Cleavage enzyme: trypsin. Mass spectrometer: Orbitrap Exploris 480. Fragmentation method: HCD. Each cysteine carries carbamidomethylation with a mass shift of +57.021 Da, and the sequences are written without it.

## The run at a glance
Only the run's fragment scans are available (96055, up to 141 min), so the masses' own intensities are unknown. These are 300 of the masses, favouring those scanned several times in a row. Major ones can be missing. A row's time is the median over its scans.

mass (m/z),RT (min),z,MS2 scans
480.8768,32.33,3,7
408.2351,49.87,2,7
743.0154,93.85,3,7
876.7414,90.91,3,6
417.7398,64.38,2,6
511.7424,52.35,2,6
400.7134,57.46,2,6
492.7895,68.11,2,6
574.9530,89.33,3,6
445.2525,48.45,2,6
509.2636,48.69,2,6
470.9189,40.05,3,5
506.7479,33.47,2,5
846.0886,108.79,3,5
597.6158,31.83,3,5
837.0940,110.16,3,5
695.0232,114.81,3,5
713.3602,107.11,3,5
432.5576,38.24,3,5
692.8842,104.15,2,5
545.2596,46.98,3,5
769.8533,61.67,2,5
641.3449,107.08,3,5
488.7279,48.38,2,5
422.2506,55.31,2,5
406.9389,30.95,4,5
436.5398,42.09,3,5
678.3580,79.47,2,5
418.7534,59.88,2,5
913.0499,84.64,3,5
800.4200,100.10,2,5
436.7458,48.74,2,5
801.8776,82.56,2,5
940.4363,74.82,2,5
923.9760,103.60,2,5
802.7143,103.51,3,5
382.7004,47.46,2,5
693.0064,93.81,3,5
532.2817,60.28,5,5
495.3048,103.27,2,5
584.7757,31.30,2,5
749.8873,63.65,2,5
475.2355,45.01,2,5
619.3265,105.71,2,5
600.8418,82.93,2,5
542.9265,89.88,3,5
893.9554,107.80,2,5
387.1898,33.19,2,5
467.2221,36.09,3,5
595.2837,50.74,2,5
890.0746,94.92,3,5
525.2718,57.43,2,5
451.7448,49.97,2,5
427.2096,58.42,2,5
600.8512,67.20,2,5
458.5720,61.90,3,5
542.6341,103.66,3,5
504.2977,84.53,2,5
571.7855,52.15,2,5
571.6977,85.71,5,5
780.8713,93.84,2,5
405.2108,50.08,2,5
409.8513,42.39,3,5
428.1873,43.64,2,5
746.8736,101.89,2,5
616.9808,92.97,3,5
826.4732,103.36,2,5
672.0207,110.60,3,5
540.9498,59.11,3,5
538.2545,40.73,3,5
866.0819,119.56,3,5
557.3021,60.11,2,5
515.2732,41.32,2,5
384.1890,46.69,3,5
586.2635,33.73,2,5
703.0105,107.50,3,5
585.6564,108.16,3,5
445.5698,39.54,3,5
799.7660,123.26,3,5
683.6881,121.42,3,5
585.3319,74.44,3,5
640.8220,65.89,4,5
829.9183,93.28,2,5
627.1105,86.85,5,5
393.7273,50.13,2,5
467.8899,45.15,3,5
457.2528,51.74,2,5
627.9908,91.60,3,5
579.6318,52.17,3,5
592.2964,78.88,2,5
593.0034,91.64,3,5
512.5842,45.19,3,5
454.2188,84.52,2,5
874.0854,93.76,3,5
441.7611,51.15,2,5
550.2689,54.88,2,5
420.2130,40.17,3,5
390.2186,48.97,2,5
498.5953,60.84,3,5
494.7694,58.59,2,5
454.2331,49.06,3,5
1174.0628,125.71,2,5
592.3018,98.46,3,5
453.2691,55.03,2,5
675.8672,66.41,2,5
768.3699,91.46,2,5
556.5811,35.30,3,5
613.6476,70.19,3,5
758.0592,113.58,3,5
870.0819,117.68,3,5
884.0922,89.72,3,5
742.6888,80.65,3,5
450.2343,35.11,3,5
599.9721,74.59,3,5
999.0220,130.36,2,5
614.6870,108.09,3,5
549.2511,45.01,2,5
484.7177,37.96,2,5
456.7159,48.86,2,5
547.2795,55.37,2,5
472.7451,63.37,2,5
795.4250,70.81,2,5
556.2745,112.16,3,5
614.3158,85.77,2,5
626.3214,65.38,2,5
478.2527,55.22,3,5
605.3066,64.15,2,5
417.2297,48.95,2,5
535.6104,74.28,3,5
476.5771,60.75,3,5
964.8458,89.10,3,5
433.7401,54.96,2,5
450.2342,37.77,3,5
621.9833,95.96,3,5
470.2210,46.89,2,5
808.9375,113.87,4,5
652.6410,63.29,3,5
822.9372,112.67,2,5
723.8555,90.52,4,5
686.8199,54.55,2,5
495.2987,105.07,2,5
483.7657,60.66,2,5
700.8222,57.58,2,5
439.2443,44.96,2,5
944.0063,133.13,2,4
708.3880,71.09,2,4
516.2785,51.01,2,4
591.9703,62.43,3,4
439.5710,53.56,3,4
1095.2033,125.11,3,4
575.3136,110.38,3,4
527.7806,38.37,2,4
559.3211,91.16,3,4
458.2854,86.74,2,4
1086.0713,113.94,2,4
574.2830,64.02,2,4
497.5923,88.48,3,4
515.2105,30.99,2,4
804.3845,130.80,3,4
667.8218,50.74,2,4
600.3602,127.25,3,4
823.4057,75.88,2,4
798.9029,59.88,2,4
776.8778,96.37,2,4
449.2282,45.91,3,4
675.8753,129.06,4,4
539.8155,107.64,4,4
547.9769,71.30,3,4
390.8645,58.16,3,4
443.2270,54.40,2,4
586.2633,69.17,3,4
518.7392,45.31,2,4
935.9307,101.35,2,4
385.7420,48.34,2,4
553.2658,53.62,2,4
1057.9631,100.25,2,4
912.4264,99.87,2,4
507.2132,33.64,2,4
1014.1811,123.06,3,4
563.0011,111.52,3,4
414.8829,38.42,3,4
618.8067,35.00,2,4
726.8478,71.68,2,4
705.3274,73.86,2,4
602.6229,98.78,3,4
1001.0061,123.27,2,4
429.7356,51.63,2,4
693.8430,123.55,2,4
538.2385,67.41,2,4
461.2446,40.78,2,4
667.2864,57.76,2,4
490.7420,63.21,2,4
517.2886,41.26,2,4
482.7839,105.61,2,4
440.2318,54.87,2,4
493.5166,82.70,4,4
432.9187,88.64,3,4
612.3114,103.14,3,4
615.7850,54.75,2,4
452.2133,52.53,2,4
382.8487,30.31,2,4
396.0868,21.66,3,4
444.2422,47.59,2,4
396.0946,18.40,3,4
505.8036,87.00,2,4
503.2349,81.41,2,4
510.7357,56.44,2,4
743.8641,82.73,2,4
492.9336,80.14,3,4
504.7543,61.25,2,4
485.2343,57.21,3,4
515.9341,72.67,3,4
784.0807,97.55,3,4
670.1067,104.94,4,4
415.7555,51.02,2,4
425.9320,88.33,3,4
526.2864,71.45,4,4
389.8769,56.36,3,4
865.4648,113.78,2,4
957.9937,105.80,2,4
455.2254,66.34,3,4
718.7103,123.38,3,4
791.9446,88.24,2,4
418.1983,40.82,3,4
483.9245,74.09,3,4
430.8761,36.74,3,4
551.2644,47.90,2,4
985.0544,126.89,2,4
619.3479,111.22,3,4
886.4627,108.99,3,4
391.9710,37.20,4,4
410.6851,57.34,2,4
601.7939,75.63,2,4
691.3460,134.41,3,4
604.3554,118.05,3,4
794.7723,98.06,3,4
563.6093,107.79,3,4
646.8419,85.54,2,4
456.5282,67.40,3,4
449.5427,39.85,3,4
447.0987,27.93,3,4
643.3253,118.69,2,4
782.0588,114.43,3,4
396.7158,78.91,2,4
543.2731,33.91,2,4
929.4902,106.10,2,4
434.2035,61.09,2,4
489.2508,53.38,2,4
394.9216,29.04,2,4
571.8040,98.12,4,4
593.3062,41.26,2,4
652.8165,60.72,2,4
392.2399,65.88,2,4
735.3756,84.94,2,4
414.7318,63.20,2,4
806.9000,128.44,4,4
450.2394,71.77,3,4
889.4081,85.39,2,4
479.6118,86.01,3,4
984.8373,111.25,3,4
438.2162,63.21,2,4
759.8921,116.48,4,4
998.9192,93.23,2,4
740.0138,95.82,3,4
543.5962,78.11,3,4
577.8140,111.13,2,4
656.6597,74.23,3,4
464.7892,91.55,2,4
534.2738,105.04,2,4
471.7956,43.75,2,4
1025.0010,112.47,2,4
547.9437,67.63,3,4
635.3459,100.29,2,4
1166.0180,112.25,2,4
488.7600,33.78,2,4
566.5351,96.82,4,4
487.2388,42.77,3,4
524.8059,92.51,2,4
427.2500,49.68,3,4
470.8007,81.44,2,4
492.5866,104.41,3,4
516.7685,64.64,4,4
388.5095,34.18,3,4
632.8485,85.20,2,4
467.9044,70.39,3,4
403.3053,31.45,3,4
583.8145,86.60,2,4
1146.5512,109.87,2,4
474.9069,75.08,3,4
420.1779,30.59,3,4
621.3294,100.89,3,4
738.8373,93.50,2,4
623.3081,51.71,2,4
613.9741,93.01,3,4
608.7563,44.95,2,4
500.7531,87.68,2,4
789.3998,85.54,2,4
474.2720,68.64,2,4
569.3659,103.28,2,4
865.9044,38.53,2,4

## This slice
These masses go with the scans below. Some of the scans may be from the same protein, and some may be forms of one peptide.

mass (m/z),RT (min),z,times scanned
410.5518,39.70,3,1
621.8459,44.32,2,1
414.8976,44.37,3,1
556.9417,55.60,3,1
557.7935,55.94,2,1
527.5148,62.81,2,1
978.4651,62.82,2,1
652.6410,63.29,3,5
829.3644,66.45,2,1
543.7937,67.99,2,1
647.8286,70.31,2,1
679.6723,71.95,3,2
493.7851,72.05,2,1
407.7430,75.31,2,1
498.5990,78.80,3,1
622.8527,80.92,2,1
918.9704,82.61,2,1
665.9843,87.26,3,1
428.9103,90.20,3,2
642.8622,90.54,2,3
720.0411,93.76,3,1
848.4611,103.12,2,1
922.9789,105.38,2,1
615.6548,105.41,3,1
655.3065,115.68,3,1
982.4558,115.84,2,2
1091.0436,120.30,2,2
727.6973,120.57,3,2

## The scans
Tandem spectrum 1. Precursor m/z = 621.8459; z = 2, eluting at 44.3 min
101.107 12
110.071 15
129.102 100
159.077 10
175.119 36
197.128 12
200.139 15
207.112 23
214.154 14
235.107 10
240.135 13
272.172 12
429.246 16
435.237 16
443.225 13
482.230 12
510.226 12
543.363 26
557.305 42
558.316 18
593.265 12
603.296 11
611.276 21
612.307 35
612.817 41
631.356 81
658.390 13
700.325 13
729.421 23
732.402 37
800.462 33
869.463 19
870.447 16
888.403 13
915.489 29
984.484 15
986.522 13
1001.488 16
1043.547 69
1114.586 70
Hits:
* KAGADAADAVVVR: 0.99
Protein: Maturation protein (RL0899, Q1MKV8, Rhizobium johnstonii)
Assignments:
a1 101.107
y1 175.119
b2 200.139
b3-NH3 240.135
b5 443.225
y5 543.363
y6 658.390
b8 700.325
y7 729.421
y8 800.462
y9 915.489
y10 986.522
y11 1043.547
y12 1114.586

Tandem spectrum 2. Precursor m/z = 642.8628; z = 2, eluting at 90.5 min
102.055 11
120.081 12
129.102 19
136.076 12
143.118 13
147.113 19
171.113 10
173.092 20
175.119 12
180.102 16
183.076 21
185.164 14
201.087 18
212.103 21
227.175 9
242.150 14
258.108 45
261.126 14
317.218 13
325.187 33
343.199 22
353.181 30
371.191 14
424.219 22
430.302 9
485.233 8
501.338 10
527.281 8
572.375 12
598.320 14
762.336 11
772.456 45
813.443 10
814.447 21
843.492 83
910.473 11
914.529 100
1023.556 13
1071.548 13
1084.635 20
Hits:
* EAGLAAEAAALAVK: 0.99
Protein: Maturation protein (RL0899, Q1MKV8, Rhizobium johnstonii)
Assignments:
a1 102.055
y1-H2O 129.102
internal GL-CO 143.118
y1 147.113
internal GL 171.113
a2 173.092
b2-H2O 183.076
b2 201.087
internal AGL 242.150
b3 258.108
y3 317.218
a4 343.199
b4-H2O 353.181
b4 371.191
b5-H2O 424.219
y4 430.302
y5 501.338
y6 572.375
y8 772.456
y9 843.492
y10 914.529
y12 1084.635

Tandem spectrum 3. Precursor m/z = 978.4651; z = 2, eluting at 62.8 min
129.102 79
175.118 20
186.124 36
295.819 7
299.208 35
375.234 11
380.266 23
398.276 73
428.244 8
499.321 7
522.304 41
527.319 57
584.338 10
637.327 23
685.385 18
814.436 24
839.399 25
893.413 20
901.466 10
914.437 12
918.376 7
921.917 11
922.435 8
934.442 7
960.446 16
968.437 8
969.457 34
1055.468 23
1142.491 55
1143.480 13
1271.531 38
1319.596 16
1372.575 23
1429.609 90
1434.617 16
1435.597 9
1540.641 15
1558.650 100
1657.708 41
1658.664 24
Hits:
* LGKVEGTESSESDDFSLR: 0.99
Protein: Maturation protein (RL0899, Q1MKV8, Rhizobium johnstonii)
Assignments:
y1 175.118
internal GK 186.124
b3 299.208
y3 375.234
b4-H2O 380.266
b4 398.276
a5 499.321
y4 522.304
b5 527.319
b6 584.338
y5 637.327
b7 685.385
b8 814.436
y7 839.399
y16 2+ 893.413
b9 901.466
y17 2+ 921.917
y8 968.437
precursor-H2O 2+ 969.457
y9 1055.468
y10 1142.491
y11 1271.531
b13 1319.596
y12 1372.575
y13 1429.609
b14 1434.617
y14-H2O 1540.641
y14 1558.650
y15 1657.708

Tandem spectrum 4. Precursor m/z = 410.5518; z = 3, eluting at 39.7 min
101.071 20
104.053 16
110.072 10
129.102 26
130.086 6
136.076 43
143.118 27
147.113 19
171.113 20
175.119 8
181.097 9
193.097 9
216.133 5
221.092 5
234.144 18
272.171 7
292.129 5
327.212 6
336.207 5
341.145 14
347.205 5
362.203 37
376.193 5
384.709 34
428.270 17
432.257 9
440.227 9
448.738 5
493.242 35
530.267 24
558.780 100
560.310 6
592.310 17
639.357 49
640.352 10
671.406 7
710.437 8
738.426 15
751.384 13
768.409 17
Hits:
* LGYQPQDRPR: 0.99
Protein: Dehydratase/epimerase (pRL120778, Q1M339, Rhizobium johnstonii)
Assignments:
imm(Q) 101.071
imm(Y) 136.076
a2 143.118
b2 171.113
y1 175.119
internal GY-CO 193.097
internal GY 221.092
y2 272.171
internal YQ 292.129
internal PQD 341.145
y6-NH3 2+ 376.193
y6 2+ 384.709
y3 428.270
y7-NH3 2+ 440.227
y7 2+ 448.738
y8 2+ 530.267
y9 2+ 558.780
y6-NH3 751.384
y6 768.409

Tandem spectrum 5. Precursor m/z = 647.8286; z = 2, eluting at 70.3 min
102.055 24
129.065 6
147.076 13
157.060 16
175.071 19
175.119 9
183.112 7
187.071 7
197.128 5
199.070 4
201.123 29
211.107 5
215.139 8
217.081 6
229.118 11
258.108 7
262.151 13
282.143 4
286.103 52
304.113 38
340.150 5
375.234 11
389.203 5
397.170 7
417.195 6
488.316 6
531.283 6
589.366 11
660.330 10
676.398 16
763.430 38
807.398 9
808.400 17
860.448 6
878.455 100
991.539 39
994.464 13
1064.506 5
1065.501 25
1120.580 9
Hits:
* SSEIDSSTLLSR: 0.99
Protein: Maturation protein (RL0899, Q1MKV8, Rhizobium johnstonii)
Assignments:
imm(E) 102.055
a2 147.076
b2-H2O 157.060
b2 175.071
y1 175.119
internal LS-H2O 183.112
internal TL-H2O 197.128
internal SE-H2O 199.070
internal LS 201.123
internal TL 215.139
internal SE 217.081
internal ID 229.118
y2 262.151
b3-H2O 286.103
b3 304.113
y3 375.234
a4 389.203
b4 417.195
y4 488.316
y5 589.366
y6 676.398
y7 763.430
y8-H2O 860.448
y8 878.455
y9 991.539
y10 1120.580

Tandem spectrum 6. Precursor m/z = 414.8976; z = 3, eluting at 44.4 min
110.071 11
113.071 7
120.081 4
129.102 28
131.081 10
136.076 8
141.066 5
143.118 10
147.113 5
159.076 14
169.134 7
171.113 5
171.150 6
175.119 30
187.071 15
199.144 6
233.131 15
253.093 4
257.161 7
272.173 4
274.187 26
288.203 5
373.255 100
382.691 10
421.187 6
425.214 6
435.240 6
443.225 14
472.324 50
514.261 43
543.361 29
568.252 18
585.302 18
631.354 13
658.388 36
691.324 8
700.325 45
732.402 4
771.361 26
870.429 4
The same neutral mass as scan 1, at another charge and at about the same time. Recurring here: scan 1's b5, b8, y1, y5 and y6.
Hits:
* KAGADAADAVVVR: 0.99
Protein: Maturation protein (RL0899, Q1MKV8, Rhizobium johnstonii)
Assignments:
b3-H2O 2+ 120.081
internal AV-CO 143.118
internal AD-CO 159.076
internal AV 171.113
internal VV-CO 171.150
y1 175.119
internal AD 187.071
internal VV 199.144
b3 257.161
y2 274.187
y3 373.255
b5-H2O 425.214
b5 443.225
y4 472.324
b6 514.261
y5 543.361
b7 585.302
y6 658.388
b8 700.325
b9 771.361
b10 870.429

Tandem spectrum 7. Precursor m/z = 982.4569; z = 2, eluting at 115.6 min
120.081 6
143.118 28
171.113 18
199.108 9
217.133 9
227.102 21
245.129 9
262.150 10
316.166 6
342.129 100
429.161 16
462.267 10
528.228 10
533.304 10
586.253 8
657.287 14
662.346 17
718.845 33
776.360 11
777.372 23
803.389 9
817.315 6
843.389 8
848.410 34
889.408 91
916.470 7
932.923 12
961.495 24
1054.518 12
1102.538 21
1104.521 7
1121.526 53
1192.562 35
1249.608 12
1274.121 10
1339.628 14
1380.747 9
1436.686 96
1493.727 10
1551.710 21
Hits:
* VSPEDPFACLADEASLSR: 0.99
Protein: Maturation protein (RL0899, Q1MKV8, Rhizobium johnstonii)
Assignments:
imm(F) 120.081
internal PE-CO 199.108
internal PF-CO 217.133
internal PE 227.102
internal PF 245.129
y2 262.150
internal PFA 316.166
internal PED 342.129
internal SPED 429.161
y4 462.267
b5 528.228
y5 533.304
internal PEDPF 586.253
internal PEDPFA 657.287
y6 662.346
y13 2+ 718.845
y14 2+ 776.360
y7 777.372
b8 843.389
y8 848.410
y16 2+ 889.408
y17 2+ 932.923
y9 961.495
y10 1121.526
y11 1192.562
y12 1339.628
y13 1436.686
y14 1551.710

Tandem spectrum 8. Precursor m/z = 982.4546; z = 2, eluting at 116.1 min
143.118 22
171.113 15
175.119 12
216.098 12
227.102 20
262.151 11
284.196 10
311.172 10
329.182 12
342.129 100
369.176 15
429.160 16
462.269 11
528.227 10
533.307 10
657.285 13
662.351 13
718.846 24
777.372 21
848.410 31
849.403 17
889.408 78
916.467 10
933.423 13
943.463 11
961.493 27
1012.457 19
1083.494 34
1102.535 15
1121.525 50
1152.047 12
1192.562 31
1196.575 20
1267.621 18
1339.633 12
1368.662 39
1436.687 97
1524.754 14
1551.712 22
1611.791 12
Same precursor as scan 7 and at about the same time. The peaks in common include that scan's y9, y10, y11, y12, y13, y13 2+, y14 and y16 2+.
Hits:
* VSPEDPFACLADEASLSR: 0.99
Protein: Maturation protein (RL0899, Q1MKV8, Rhizobium johnstonii)
Assignments:
y1 175.119
internal PE 227.102
y2 262.151
internal PED 342.129
internal SPED 429.160
y4 462.269
b5 528.227
y5 533.307
internal PEDPFA 657.285
y6 662.351
y13 2+ 718.846
y7 777.372
y8 848.410
y16 2+ 889.408
y9 961.493
y10 1121.525
y11 1192.562
y12 1339.633
y13 1436.687
y14 1551.712

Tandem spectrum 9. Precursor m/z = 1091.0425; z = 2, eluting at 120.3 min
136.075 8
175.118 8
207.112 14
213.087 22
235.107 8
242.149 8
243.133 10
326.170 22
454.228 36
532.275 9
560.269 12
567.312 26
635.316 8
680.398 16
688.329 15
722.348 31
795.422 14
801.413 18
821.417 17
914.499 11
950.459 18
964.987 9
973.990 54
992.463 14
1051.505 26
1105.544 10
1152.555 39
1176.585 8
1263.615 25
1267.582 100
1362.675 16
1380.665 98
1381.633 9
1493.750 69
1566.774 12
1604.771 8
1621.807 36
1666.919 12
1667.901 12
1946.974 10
Hits:
* AYPDLQLLDTTEVSSEMLR: 0.99
Protein: Maturation protein (RL0899, Q1MKV8, Rhizobium johnstonii)
Assignments:
imm(Y) 136.075
y1 175.118
a2 207.112
internal PD 213.087
b2 235.107
internal LQ 242.149
internal PDL 326.170
internal PDLQ 454.228
a5 532.275
b5 560.269
internal PDLQL 567.312
y5 635.316
internal PDLQLL 680.398
b6 688.329
y6 722.348
b7 801.413
y7 821.417
b8 914.499
y8 950.459
y17-H2O 2+ 964.987
y17 2+ 973.990
y9 1051.505
y10 1152.555
y11 1267.582
y12 1380.665
y13 1493.750
y14-NH3 1604.771
y14 1621.807
y17 1946.974

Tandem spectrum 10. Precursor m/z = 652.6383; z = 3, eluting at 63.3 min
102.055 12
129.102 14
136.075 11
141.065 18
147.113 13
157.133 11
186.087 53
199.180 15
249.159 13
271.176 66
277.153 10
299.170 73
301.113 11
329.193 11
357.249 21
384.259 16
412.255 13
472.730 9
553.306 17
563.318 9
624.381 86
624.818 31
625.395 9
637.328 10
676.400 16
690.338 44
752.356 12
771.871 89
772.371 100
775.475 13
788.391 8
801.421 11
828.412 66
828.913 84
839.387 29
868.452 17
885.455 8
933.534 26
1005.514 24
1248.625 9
Hits:
* LGKVEGTESSESDDFSLR: 0.60
* anything else: 0.40
Protein: Maturation protein (RL0899, Q1MKV8, Rhizobium johnstonii), if the peptide is right
Assignments:
imm(E) 102.055
y2-NH3 271.176
y5 637.328
y6 752.356
y7 839.387
Looks chimeric with: GGAIIYMGSVHSHEASPLK, 3+, precursor 652.00. Ions: y1 147.113, b3 186.087, b4 299.170, y3 357.249, b5 412.255, y8 868.452, y9 1005.514, y12 1248.625

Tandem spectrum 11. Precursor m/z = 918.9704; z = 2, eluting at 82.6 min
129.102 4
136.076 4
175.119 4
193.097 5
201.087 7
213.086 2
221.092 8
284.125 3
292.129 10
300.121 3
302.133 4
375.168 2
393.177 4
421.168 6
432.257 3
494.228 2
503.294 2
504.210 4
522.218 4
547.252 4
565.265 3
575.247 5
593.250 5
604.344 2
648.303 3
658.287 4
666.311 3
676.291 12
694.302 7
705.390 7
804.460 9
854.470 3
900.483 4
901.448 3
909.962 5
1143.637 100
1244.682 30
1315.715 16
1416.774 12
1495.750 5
Hits:
* GYAETATPEIVTTAGVTR: 0.99
Protein: TetR family transcriptional regulator (RL4208, Q1MBI6, Rhizobium johnstonii)
Assignments:
imm(Y) 136.076
y1 175.119
a2 193.097
internal AE 201.087
b2 221.092
internal AET-H2O 284.125
b3 292.129
internal AET 302.133
a4 393.177
b4 421.168
y4 432.257
a5 494.228
y5 503.294
b5-H2O 504.210
b5 522.218
a6 565.265
b6-H2O 575.247
b6 593.250
y6 604.344
a7 666.311
b7-H2O 676.291
b7 694.302
y7 705.390
y8 804.460
precursor-H2O 2+ 909.962
y11 1143.637
y12 1244.682
y13 1315.715
y14 1416.774

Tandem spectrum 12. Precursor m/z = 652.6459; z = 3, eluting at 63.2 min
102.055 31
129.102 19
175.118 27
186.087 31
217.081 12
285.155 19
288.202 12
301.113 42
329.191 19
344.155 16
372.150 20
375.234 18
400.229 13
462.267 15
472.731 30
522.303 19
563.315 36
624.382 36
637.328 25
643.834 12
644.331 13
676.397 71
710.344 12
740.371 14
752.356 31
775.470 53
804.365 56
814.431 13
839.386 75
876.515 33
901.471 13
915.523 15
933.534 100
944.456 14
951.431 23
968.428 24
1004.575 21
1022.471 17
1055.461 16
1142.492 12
Same neutral mass as scan 3, at another charge and at about the same time. Recurring here: that scan's y1, y3, y4, y5, y7, y8, y9 and y10.
Hits:
* LGKVEGTESSESDDFSLR: 0.99
Protein: Maturation protein (RL0899, Q1MKV8, Rhizobium johnstonii)
Assignments:
imm(E) 102.055
y1 175.118
y2 288.202
y3 375.234
y4 522.303
y5 637.328
y6 752.356
b8 814.431
y7 839.386
y8 968.428
y9 1055.461
y10 1142.492
Looks chimeric with: ADNAGTVLTTVSR, 2+, precursor 652.85. Ions: b3 301.113, b4 372.150, y4 462.267, y5 563.315, y6 676.397, y7 775.470, y8 876.515, y9 933.534, y10 1004.575

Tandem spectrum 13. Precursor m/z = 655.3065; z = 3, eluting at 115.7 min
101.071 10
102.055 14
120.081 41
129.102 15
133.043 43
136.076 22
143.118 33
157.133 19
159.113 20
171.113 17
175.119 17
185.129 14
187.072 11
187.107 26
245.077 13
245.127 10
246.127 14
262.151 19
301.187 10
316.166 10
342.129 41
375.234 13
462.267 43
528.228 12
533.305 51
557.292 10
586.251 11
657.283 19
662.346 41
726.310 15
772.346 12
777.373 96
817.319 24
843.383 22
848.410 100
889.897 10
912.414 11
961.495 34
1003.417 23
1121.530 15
Same neutral mass as scan 7, in a different charge state and at about the same time. The peaks in common include that scan's y2, y4, y5, y6, y7, y8, y9 and y10.
Hits:
* VSPEDPFACLADEASLSR: 0.99
Protein: Maturation protein (RL0899, Q1MKV8, Rhizobium johnstonii)
Assignments:
imm(E) 102.055
imm(F) 120.081
imm(C(cam)) 133.043
internal LA-CO 157.133
a2 159.113
y1 175.119
internal LA 185.129
internal AD 187.072
b2 187.107
internal ED 245.077
y2-NH3 245.127
y2 262.151
internal PFA 316.166
internal PED 342.129
y3 375.234
y4 462.267
b5 528.228
y5 533.305
internal PEDPF 586.251
internal PEDPFA 657.283
y6 662.346
b7 772.346
y7 777.373
b8 843.383
y8 848.410
y9 961.495
b9 1003.417
y10 1121.530

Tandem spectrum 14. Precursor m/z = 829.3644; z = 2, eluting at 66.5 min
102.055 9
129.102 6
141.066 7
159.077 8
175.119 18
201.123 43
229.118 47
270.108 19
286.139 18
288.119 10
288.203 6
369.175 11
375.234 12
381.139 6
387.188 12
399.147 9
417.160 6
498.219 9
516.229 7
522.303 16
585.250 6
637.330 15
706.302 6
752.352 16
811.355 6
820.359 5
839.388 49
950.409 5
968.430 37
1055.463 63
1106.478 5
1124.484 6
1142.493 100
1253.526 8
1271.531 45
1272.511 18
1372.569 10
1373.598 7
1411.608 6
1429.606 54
Relative to scan 3, the neutral mass is about 298.20 Da lighter. Shared peaks include that scan's y4, y5, y7, y8, y9, y10, y11 and y13. Moved by the same mass: that scan's b5 to 229.118 (b2 here), b6 to 286.139 (b3 here), b7 to 387.188 (b4 here), b8 to 516.229 (b5 here).
Hits:
* VEGTESSESDDFSLR: 0.99
Protein: Maturation protein (RL0899, Q1MKV8, Rhizobium johnstonii)
Assignments:
imm(E) 102.055
internal GT-H2O 141.066
internal GT 159.077
y1 175.119
a2 201.123
b2 229.118
internal EGT-H2O 270.108
b3 286.139
internal EGT 288.119
y2 288.203
b4-H2O 369.175
y3 375.234
b4 387.188
internal EGTE 417.160
b5-H2O 498.219
b5 516.229
y4 522.303
b6-H2O 585.250
y5 637.330
y13-H2O 2+ 706.302
y6 752.352
precursor-H2O 2+ 820.359
y7 839.388
y8 968.430
y9 1055.463
y10-H2O 1124.484
y10 1142.493
y11-H2O 1253.526
y11 1271.531
y13-H2O 1411.608
y13 1429.606

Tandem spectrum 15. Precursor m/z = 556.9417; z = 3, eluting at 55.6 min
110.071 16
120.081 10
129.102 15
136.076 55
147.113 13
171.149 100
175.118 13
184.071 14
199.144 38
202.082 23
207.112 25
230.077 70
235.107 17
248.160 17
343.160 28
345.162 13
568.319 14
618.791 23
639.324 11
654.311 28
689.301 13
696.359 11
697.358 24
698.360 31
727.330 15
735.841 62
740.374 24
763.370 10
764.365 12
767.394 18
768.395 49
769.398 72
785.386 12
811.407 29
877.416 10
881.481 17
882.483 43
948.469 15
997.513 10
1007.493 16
Hits:
* VVYASSNHATGFYPR: 0.99
Protein: Dehydratase/epimerase (pRL120778, Q1M339, Rhizobium johnstonii)
Assignments:
imm(H) 110.071
imm(F) 120.081
imm(Y) 136.076
a2 171.149
y1 175.118
internal SN-H2O 184.071
b2 199.144
internal SN 202.082
internal YA-CO 207.112
internal YA 235.107
y11 2+ 618.791
y5 639.324
y12 2+ 654.311
y13-NH3 2+ 727.330
y13 2+ 735.841
y6 740.374
y7 811.407
y8 948.469

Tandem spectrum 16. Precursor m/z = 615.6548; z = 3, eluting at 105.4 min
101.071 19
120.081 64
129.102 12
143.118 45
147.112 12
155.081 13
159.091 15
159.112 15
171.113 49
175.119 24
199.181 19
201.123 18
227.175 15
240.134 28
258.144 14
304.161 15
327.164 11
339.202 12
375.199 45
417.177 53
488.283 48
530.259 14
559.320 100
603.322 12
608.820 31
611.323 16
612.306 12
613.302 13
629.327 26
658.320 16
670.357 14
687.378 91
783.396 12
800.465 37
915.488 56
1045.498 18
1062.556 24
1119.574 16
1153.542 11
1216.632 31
Hits:
* VASVSANPGFDLQALAER: 0.99
Protein: Maturation protein (RL0899, Q1MKV8, Rhizobium johnstonii)
Assignments:
imm(Q) 101.071
imm(F) 120.081
a2 143.118
internal PG 155.081
b2 171.113
y1 175.119
b3-H2O 240.134
b3 258.144
y2 304.161
b4-H2O 339.202
y3 375.199
internal PGFD 417.177
y4 488.283
internal PGFDL 530.259
y5 559.320
y11 2+ 608.820
b7-NH3 612.306
b7 629.327
internal PGFDLQ 658.320
y6-NH3 670.357
y6 687.378
b9 783.396
y7 800.465
y8 915.488
b11 1045.498
y9 1062.556
y10 1119.574
y11 1216.632

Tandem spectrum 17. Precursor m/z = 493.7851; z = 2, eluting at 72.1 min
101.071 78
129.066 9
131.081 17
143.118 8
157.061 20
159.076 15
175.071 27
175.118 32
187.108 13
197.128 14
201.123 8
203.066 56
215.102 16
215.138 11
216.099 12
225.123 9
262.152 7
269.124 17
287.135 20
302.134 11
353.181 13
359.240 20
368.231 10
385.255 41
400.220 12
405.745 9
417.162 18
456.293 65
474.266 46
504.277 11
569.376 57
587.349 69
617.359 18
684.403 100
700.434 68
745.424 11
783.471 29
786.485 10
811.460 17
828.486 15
Hits:
* ASQLIDLAR: 0.99
Protein: Maturation protein (RL0899, Q1MKV8, Rhizobium johnstonii)
Assignments:
imm(Q) 101.071
a2 131.081
b2 159.076
y1 175.118
b3-H2O 269.124
b3 287.135
y3 359.240
b4 400.220
y7-H2O 2+ 405.745
y4 474.266
y5 587.349
y6 700.434
y7-NH3 811.460
y7 828.486
Looks chimeric with: SDVDLAPLR, 2+, precursor 493.27. Ions: b2 203.066, b3 302.134, y3 385.255, b4 417.162, y4 456.293, y5 569.376, y6 684.403, y7 783.471

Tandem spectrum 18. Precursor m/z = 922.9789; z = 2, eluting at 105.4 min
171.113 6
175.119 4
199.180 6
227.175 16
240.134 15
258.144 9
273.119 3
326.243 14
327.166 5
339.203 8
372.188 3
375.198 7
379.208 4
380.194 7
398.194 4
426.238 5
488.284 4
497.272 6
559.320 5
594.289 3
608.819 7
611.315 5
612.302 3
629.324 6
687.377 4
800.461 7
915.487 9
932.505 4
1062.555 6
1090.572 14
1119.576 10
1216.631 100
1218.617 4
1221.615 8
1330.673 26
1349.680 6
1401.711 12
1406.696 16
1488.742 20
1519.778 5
The same neutral mass as scan 16, at another charge and at about the same time. Recurring here: scan 16's y5, y6, y7, y8, y9, y10, y11 and y11 2+.
Hits:
* VASVSANPGFDLQALAER: 0.99
Protein: Maturation protein (RL0899, Q1MKV8, Rhizobium johnstonii)
Assignments:
b2 171.113
y1 175.119
b3-H2O 240.134
b3 258.144
internal SAN 273.119
b4-H2O 339.203
internal VSAN 372.188
y3 375.198
b5-H2O 426.238
y4 488.284
b6-H2O 497.272
y5 559.320
y11 2+ 608.819
b7-H2O 611.315
b7-NH3 612.302
b7 629.324
y6 687.377
y7 800.461
y8 915.487
y9 1062.555
y10 1119.576
y11 1216.631
y12 1330.673
y13 1401.711
y14 1488.742
Looks chimeric with: IIVLGGAMGTTTLNADAVK, 2+, precursor 923.01. Ions: b2 227.175, b3 326.243, y9 932.505, y11 1090.572, y12 1221.615, y14 1349.680, y15 1406.696, y16 1519.778

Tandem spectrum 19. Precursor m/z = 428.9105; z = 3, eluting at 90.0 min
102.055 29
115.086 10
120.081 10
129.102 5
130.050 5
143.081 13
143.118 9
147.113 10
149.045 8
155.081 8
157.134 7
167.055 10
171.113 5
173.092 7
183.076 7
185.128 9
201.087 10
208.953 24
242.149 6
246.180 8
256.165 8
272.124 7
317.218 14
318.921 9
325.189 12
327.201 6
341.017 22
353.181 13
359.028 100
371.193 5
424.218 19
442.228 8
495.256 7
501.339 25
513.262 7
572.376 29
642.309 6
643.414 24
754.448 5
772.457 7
The same neutral mass as scan 2, in a different charge state. Recurring here: scan 2's b2, b4, y1, y3, y5, y6 and y8.
Hits:
* EAGLAAEAAALAVK: 0.99
Protein: Maturation protein (RL0899, Q1MKV8, Rhizobium johnstonii)
Assignments:
a1 102.055
internal AA-CO 115.086
y1-H2O 129.102
internal AA 143.081
internal GL-CO 143.118
y1 147.113
internal LA-CO 157.134
internal GL 171.113
a2 173.092
b2-H2O 183.076
internal LA 185.128
b2 201.087
internal AGL 242.149
y2 246.180
internal LAA 256.165
internal AAE 272.124
y3 317.218
internal AAAL 327.201
b4-H2O 353.181
b4 371.193
b5-H2O 424.218
b5 442.228
b6-H2O 495.256
y5 501.339
b6 513.262
y6 572.376
b7 642.309
y7 643.414
y8-H2O 754.448
y8 772.457

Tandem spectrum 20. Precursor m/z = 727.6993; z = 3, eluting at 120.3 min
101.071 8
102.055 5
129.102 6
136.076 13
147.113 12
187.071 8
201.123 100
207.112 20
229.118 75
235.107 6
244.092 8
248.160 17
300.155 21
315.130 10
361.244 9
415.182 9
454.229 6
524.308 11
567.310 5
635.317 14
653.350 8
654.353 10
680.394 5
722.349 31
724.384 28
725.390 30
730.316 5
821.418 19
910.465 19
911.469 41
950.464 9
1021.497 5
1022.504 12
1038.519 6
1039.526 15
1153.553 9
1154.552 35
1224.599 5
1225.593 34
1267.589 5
Same neutral mass as scan 9, in a different charge state and at about the same time. Recurring here: that scan's b2, y5, y6, y7, y8 and y11.
Hits:
* AYPDLQLLDTTEVSSEMLR: 0.90
Protein: Maturation protein (RL0899, Q1MKV8, Rhizobium johnstonii)
Assignments:
imm(Q) 101.071
imm(E) 102.055
imm(Y) 136.076
a2 207.112
b2 235.107
y5 635.317
y6 722.349
y7 821.418
y8 950.464
y11 1267.589
Looks chimeric with: DLADQWAEYLTK, 2+, precursor 726.85. Ions: y1 147.113, b2 229.118, y2 248.160, b3 300.155, y3 361.244, b4 415.182, y4 524.308, y5 653.350, y6 724.384, y7 910.465, y8 1038.519, y9 1153.553

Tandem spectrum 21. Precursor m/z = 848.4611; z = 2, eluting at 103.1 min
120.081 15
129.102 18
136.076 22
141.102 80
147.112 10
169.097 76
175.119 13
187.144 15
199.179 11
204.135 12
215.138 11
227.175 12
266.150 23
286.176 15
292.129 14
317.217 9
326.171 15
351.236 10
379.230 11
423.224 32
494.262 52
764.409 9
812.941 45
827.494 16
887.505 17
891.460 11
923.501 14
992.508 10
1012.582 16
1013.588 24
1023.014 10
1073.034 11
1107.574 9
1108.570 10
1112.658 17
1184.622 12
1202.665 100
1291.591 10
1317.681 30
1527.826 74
Hits:
* APPIDPLTTATVSDLGK: 0.99
Protein: Flagella related protein (RL0706, Q1MLF3, Rhizobium johnstonii)
Assignments:
y1-H2O 129.102
a2 141.102
y1 147.112
b2 169.097
internal LT-CO 187.144
y2 204.135
internal LT 215.138
b3 266.150
y3 317.217
internal PID 326.171
a4 351.236
b4 379.230
internal PPID 423.224
b5 494.262
y15 2+ 764.409
y16 2+ 812.941
y10 992.508
y12 1202.665
y13 1317.681
y15 1527.826

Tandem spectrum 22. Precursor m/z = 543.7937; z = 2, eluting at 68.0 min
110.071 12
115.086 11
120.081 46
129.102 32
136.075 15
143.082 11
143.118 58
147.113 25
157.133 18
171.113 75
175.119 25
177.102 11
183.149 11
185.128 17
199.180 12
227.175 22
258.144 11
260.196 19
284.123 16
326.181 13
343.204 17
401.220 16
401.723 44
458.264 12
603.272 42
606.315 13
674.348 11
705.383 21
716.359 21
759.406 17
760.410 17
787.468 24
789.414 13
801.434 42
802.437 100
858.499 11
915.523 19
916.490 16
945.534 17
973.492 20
Hits:
* IGSILPDESR: 0.99
Protein: Flagella related protein (RL0706, Q1MLF3, Rhizobium johnstonii)
Assignments:
a2 143.118
b2 171.113
y1 175.119
b3 258.144
y5 603.272
y6 716.359
y9 973.492

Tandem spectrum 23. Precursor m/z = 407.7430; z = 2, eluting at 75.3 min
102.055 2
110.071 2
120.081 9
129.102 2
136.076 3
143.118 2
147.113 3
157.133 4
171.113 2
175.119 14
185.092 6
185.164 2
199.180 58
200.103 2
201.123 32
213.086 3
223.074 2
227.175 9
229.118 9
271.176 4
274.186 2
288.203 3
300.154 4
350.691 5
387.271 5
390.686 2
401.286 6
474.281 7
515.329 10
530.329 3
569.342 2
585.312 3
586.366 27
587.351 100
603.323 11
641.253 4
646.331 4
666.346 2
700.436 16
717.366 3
Hits:
* DLAQLVR: 0.80
* anything else: 0.20
Protein: Dehydratase/epimerase (pRL120778, Q1M339, Rhizobium johnstonii), if the peptide is right
Assignments:
y1 175.119
a2 201.123
b2 229.118
y2 274.186
b3 300.154
y3 387.271
y4 515.329
y5-NH3 569.342
y5 586.366

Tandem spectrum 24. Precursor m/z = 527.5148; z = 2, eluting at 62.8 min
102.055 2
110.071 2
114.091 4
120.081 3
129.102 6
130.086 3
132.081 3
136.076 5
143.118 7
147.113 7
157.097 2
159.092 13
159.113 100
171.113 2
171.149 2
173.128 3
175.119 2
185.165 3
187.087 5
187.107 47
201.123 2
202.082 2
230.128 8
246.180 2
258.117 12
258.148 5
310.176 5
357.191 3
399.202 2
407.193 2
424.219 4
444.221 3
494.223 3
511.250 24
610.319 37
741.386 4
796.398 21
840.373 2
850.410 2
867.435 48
Hits: no confident match
Several fragments fit a peptide of similar m/z: SVAWVSNYK, 2+, precursor 527.27. Ions: y1 147.113, b2 187.107, y2 310.176, y3 424.219, b4 444.221, y4 511.250, y5 610.319, y6 796.398, y7 867.435

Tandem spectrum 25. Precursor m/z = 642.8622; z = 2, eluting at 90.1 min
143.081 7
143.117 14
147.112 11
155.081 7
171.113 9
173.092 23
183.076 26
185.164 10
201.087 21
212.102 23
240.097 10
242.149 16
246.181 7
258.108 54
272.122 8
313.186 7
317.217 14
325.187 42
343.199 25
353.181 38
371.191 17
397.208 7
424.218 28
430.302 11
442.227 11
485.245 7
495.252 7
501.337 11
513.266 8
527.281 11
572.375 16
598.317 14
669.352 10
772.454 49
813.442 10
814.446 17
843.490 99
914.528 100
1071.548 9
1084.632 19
Same neutral mass as scan 19, at another charge and at about the same time. Recurring here: scan 19's b5, b6, y1, y2, y3, y5, y6 and y8.
Hits:
* EAGLAAEAAALAVK: 0.99
Protein: Maturation protein (RL0899, Q1MKV8, Rhizobium johnstonii)
Assignments:
internal AA 143.081
internal GL-CO 143.117
y1 147.112
internal GL 171.113
a2 173.092
b2-H2O 183.076
b2 201.087
b3-H2O 240.097
internal AGL 242.149
y2 246.181
b3 258.108
internal AAE 272.122
internal AGLA 313.186
y3 317.217
a4 343.199
b4-H2O 353.181
b4 371.191
b5-H2O 424.218
y4 430.302
b5 442.227
b6-H2O 495.252
y5 501.337
b6 513.266
y6 572.375
y8 772.454
y9 843.490
y10 914.528
y12 1084.632

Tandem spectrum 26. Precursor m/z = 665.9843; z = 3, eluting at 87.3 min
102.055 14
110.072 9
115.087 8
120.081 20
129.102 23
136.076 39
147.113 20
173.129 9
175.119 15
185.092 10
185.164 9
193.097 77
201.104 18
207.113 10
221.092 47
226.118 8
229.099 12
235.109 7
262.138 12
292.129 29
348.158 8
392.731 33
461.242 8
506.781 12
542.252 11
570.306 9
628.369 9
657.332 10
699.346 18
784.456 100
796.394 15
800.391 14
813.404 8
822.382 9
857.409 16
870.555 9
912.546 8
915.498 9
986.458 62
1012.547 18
Hits: unidentified
Several fragments fit a peptide of similar m/z: YAVHVETGEPMPQALLDK, 3+, precursor 666.67. Ions: y1 147.113, b2 235.109, y2 262.138, b5 570.306, b6 699.346, y7 784.456, b7 800.391, y8 915.498, b9 986.458, y9 1012.547

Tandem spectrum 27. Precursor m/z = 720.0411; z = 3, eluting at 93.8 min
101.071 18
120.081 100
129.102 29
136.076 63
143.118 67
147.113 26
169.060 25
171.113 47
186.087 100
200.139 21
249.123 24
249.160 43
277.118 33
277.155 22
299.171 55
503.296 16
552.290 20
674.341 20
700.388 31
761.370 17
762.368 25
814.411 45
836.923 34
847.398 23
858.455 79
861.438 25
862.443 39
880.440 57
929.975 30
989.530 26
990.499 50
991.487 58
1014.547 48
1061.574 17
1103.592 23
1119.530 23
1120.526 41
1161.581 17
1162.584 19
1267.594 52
Hits:
* GQLVSPLDPMRPDSPYGLSK isolated at M+1: 0.90
Protein: Dehydratase/epimerase (pRL120778, Q1M339, Rhizobium johnstonii)
Assignments:
imm(Q) 101.071
y1-H2O 129.102
imm(Y) 136.076
y1 147.113
b2-NH3 169.060
b2 186.087
b3 299.171
y12 2+ 674.341
y15 2+ 836.923
y16 2+ 880.440
y17 2+ 929.975

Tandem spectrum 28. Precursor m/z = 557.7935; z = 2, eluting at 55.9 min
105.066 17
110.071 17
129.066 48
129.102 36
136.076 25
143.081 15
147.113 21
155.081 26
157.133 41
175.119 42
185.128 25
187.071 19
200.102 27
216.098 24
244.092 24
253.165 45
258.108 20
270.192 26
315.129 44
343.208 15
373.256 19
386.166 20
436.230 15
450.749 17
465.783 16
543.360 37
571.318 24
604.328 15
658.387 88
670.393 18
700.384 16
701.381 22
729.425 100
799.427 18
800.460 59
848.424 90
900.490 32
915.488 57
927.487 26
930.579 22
Against scan 6, the neutral mass is about 128.10 Da lighter. The peaks in common include that scan's y1, y3, y5 and y6. Moved by the same mass: that scan's b3 to 129.066 (b2 here), b5 to 315.129 (b4 here), b6 to 386.166 (b5 here).
Hits:
* AGADAADAVVVR: 0.99
Protein: Maturation protein (RL0899, Q1MKV8, Rhizobium johnstonii)
Assignments:
b2 129.066
internal AA 143.081
y1 175.119
internal AD 187.071
b3 200.102
internal GAD 244.092
internal ADA 258.108
b4 315.129
y3 373.256
b5 386.166
y5 543.360
y6 658.387
y7 729.425
y8 800.460
y9 915.488

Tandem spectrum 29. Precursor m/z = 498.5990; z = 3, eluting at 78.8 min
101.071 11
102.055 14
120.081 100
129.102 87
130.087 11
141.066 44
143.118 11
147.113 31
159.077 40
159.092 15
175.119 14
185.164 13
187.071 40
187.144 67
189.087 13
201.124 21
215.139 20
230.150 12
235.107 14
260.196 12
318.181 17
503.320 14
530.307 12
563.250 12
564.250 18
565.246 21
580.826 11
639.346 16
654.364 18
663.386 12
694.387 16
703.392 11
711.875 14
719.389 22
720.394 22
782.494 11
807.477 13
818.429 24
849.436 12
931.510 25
Hits:
* ADFTKLDEATAALK: 0.99
Protein: Dehydratase/epimerase (pRL120778, Q1M339, Rhizobium johnstonii)
Assignments:
imm(E) 102.055
imm(F) 120.081
y1-H2O 129.102
y1-NH3 130.087
y1 147.113
a2 159.077
b2 187.071
y2 260.196
y5 503.320
y10 2+ 530.307
y11 2+ 580.826
y12 2+ 654.364
y7 703.392
y13 2+ 711.875
y8 818.429
y9 931.510

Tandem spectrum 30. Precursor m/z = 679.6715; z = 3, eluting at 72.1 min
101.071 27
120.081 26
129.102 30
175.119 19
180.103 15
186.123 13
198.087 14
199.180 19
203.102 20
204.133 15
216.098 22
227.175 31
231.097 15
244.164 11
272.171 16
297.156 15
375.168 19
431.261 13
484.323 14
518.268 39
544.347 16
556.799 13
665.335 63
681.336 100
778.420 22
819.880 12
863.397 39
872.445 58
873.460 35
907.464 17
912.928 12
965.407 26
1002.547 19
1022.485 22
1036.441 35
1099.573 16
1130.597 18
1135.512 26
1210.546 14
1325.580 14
Hits: unknown

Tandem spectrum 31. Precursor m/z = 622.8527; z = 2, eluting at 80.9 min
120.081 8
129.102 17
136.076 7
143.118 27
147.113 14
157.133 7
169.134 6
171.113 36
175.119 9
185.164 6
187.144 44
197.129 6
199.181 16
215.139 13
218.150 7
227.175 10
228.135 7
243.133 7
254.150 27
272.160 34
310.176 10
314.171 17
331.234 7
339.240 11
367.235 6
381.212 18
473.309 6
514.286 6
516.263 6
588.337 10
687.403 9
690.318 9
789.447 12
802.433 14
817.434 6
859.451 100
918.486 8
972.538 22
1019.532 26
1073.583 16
Hits: no confident match

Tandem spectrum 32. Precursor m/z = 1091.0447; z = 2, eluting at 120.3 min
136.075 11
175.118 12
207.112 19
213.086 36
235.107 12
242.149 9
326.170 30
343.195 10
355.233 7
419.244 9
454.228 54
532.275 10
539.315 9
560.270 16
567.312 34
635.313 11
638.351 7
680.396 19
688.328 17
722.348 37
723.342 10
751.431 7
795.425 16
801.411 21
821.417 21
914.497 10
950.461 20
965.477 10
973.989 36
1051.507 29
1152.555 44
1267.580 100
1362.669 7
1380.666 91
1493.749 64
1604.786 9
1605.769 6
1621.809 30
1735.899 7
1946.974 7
The same neutral mass as scan 20, in a different charge state and at about the same time. Shared peaks include that scan's b2, y5, y6, y7, y8 and y11.
Hits:
* AYPDLQLLDTTEVSSEMLR: 0.99
Protein: Maturation protein (RL0899, Q1MKV8, Rhizobium johnstonii)
Assignments:
imm(Y) 136.075
y1 175.118
a2 207.112
internal PD 213.086
b2 235.107
internal LQ 242.149
internal PDL 326.170
internal LQL 355.233
y3 419.244
internal PDLQ 454.228
a5 532.275
b5 560.270
internal PDLQL 567.312
y5 635.313
internal PDLQLL 680.396
b6 688.328
y6 722.348
b7 801.411
y7 821.417
b8 914.497
y8 950.461
y17-NH3 2+ 965.477
y17 2+ 973.989
y9 1051.507
y10 1152.555
y11 1267.580
y12 1380.666
y13 1493.749
y14-NH3 1604.786
y14 1621.809
y17 1946.974

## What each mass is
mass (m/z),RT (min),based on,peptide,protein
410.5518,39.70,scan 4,LGYQPQDRPR,Dehydratase/epimerase (Q1M339)
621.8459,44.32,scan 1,KAGADAADAVVVR,Maturation protein (Q1MKV8)
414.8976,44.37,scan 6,KAGADAADAVVVR,Maturation protein (Q1MKV8)
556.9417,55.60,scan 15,VVYASSNHATGFYPR,Dehydratase/epimerase (Q1M339)
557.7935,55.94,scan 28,AGADAADAVVVR,Maturation protein (Q1MKV8)
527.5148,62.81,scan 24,unknown,-
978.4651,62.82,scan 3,LGKVEGTESSESDDFSLR,Maturation protein (Q1MKV8)
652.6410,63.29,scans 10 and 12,LGKVEGTESSESDDFSLR,Maturation protein (Q1MKV8)
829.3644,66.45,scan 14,VEGTESSESDDFSLR,Maturation protein (Q1MKV8)
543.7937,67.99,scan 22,IGSILPDESR,Flagella related protein (Q1MLF3)
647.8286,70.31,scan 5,SSEIDSSTLLSR,Maturation protein (Q1MKV8)
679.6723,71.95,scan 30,unknown,-
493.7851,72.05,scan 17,ASQLIDLAR,Maturation protein (Q1MKV8)
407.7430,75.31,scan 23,DLAQLVR (uncertain),"Dehydratase/epimerase (Q1M339), if the peptide is right"
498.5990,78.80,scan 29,ADFTKLDEATAALK,Dehydratase/epimerase (Q1M339)
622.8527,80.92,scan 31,unknown,-
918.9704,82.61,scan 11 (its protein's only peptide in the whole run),GYAETATPEIVTTAGVTR,TetR family transcriptional regulator (Q1MBI6) (rests on one peptide)
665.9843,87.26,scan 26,unknown,-
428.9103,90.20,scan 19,EAGLAAEAAALAVK,Maturation protein (Q1MKV8)
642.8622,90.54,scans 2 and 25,EAGLAAEAAALAVK,Maturation protein (Q1MKV8)
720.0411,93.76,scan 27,GQLVSPLDPMRPDSPYGLSK isolated at M+1,Dehydratase/epimerase (Q1M339)
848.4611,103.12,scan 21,APPIDPLTTATVSDLGK,Flagella related protein (Q1MLF3)
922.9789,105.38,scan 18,VASVSANPGFDLQALAER,Maturation protein (Q1MKV8)
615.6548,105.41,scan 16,VASVSANPGFDLQALAER,Maturation protein (Q1MKV8)
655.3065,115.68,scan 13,VSPEDPFACLADEASLSR,Maturation protein (Q1MKV8)
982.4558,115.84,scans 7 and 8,VSPEDPFACLADEASLSR,Maturation protein (Q1MKV8)
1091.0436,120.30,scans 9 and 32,AYPDLQLLDTTEVSSEMLR,Maturation protein (Q1MKV8)
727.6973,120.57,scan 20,AYPDLQLLDTTEVSSEMLR,Maturation protein (Q1MKV8)

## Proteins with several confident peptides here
- Scans 1, 2, 3, 5, 6, 7, 8, 9, 12, 13, 14, 16, 17, 18, 19, 20, 25, 28 and 32: 10 peptides of Maturation protein (RL0899, Q1MKV8, Rhizobium johnstonii). These scans cover residues 2-35, 45-62, 69-86 and 93-143 of its 448 residues. Scan 10 may belong here too.
- Scans 4, 15, 27 and 29: 4 peptides of Dehydratase/epimerase (pRL120778, Q1M339, Rhizobium johnstonii). These scans cover residues 49-62, 105-139 and 221-230 of its 277 residues. Scan 23 may belong here too.
- Scans 21 and 22: 2 peptides of Flagella related protein (RL0706, Q1MLF3, Rhizobium johnstonii). These scans cover residues 89-105 and 147-156 of its 180 residues.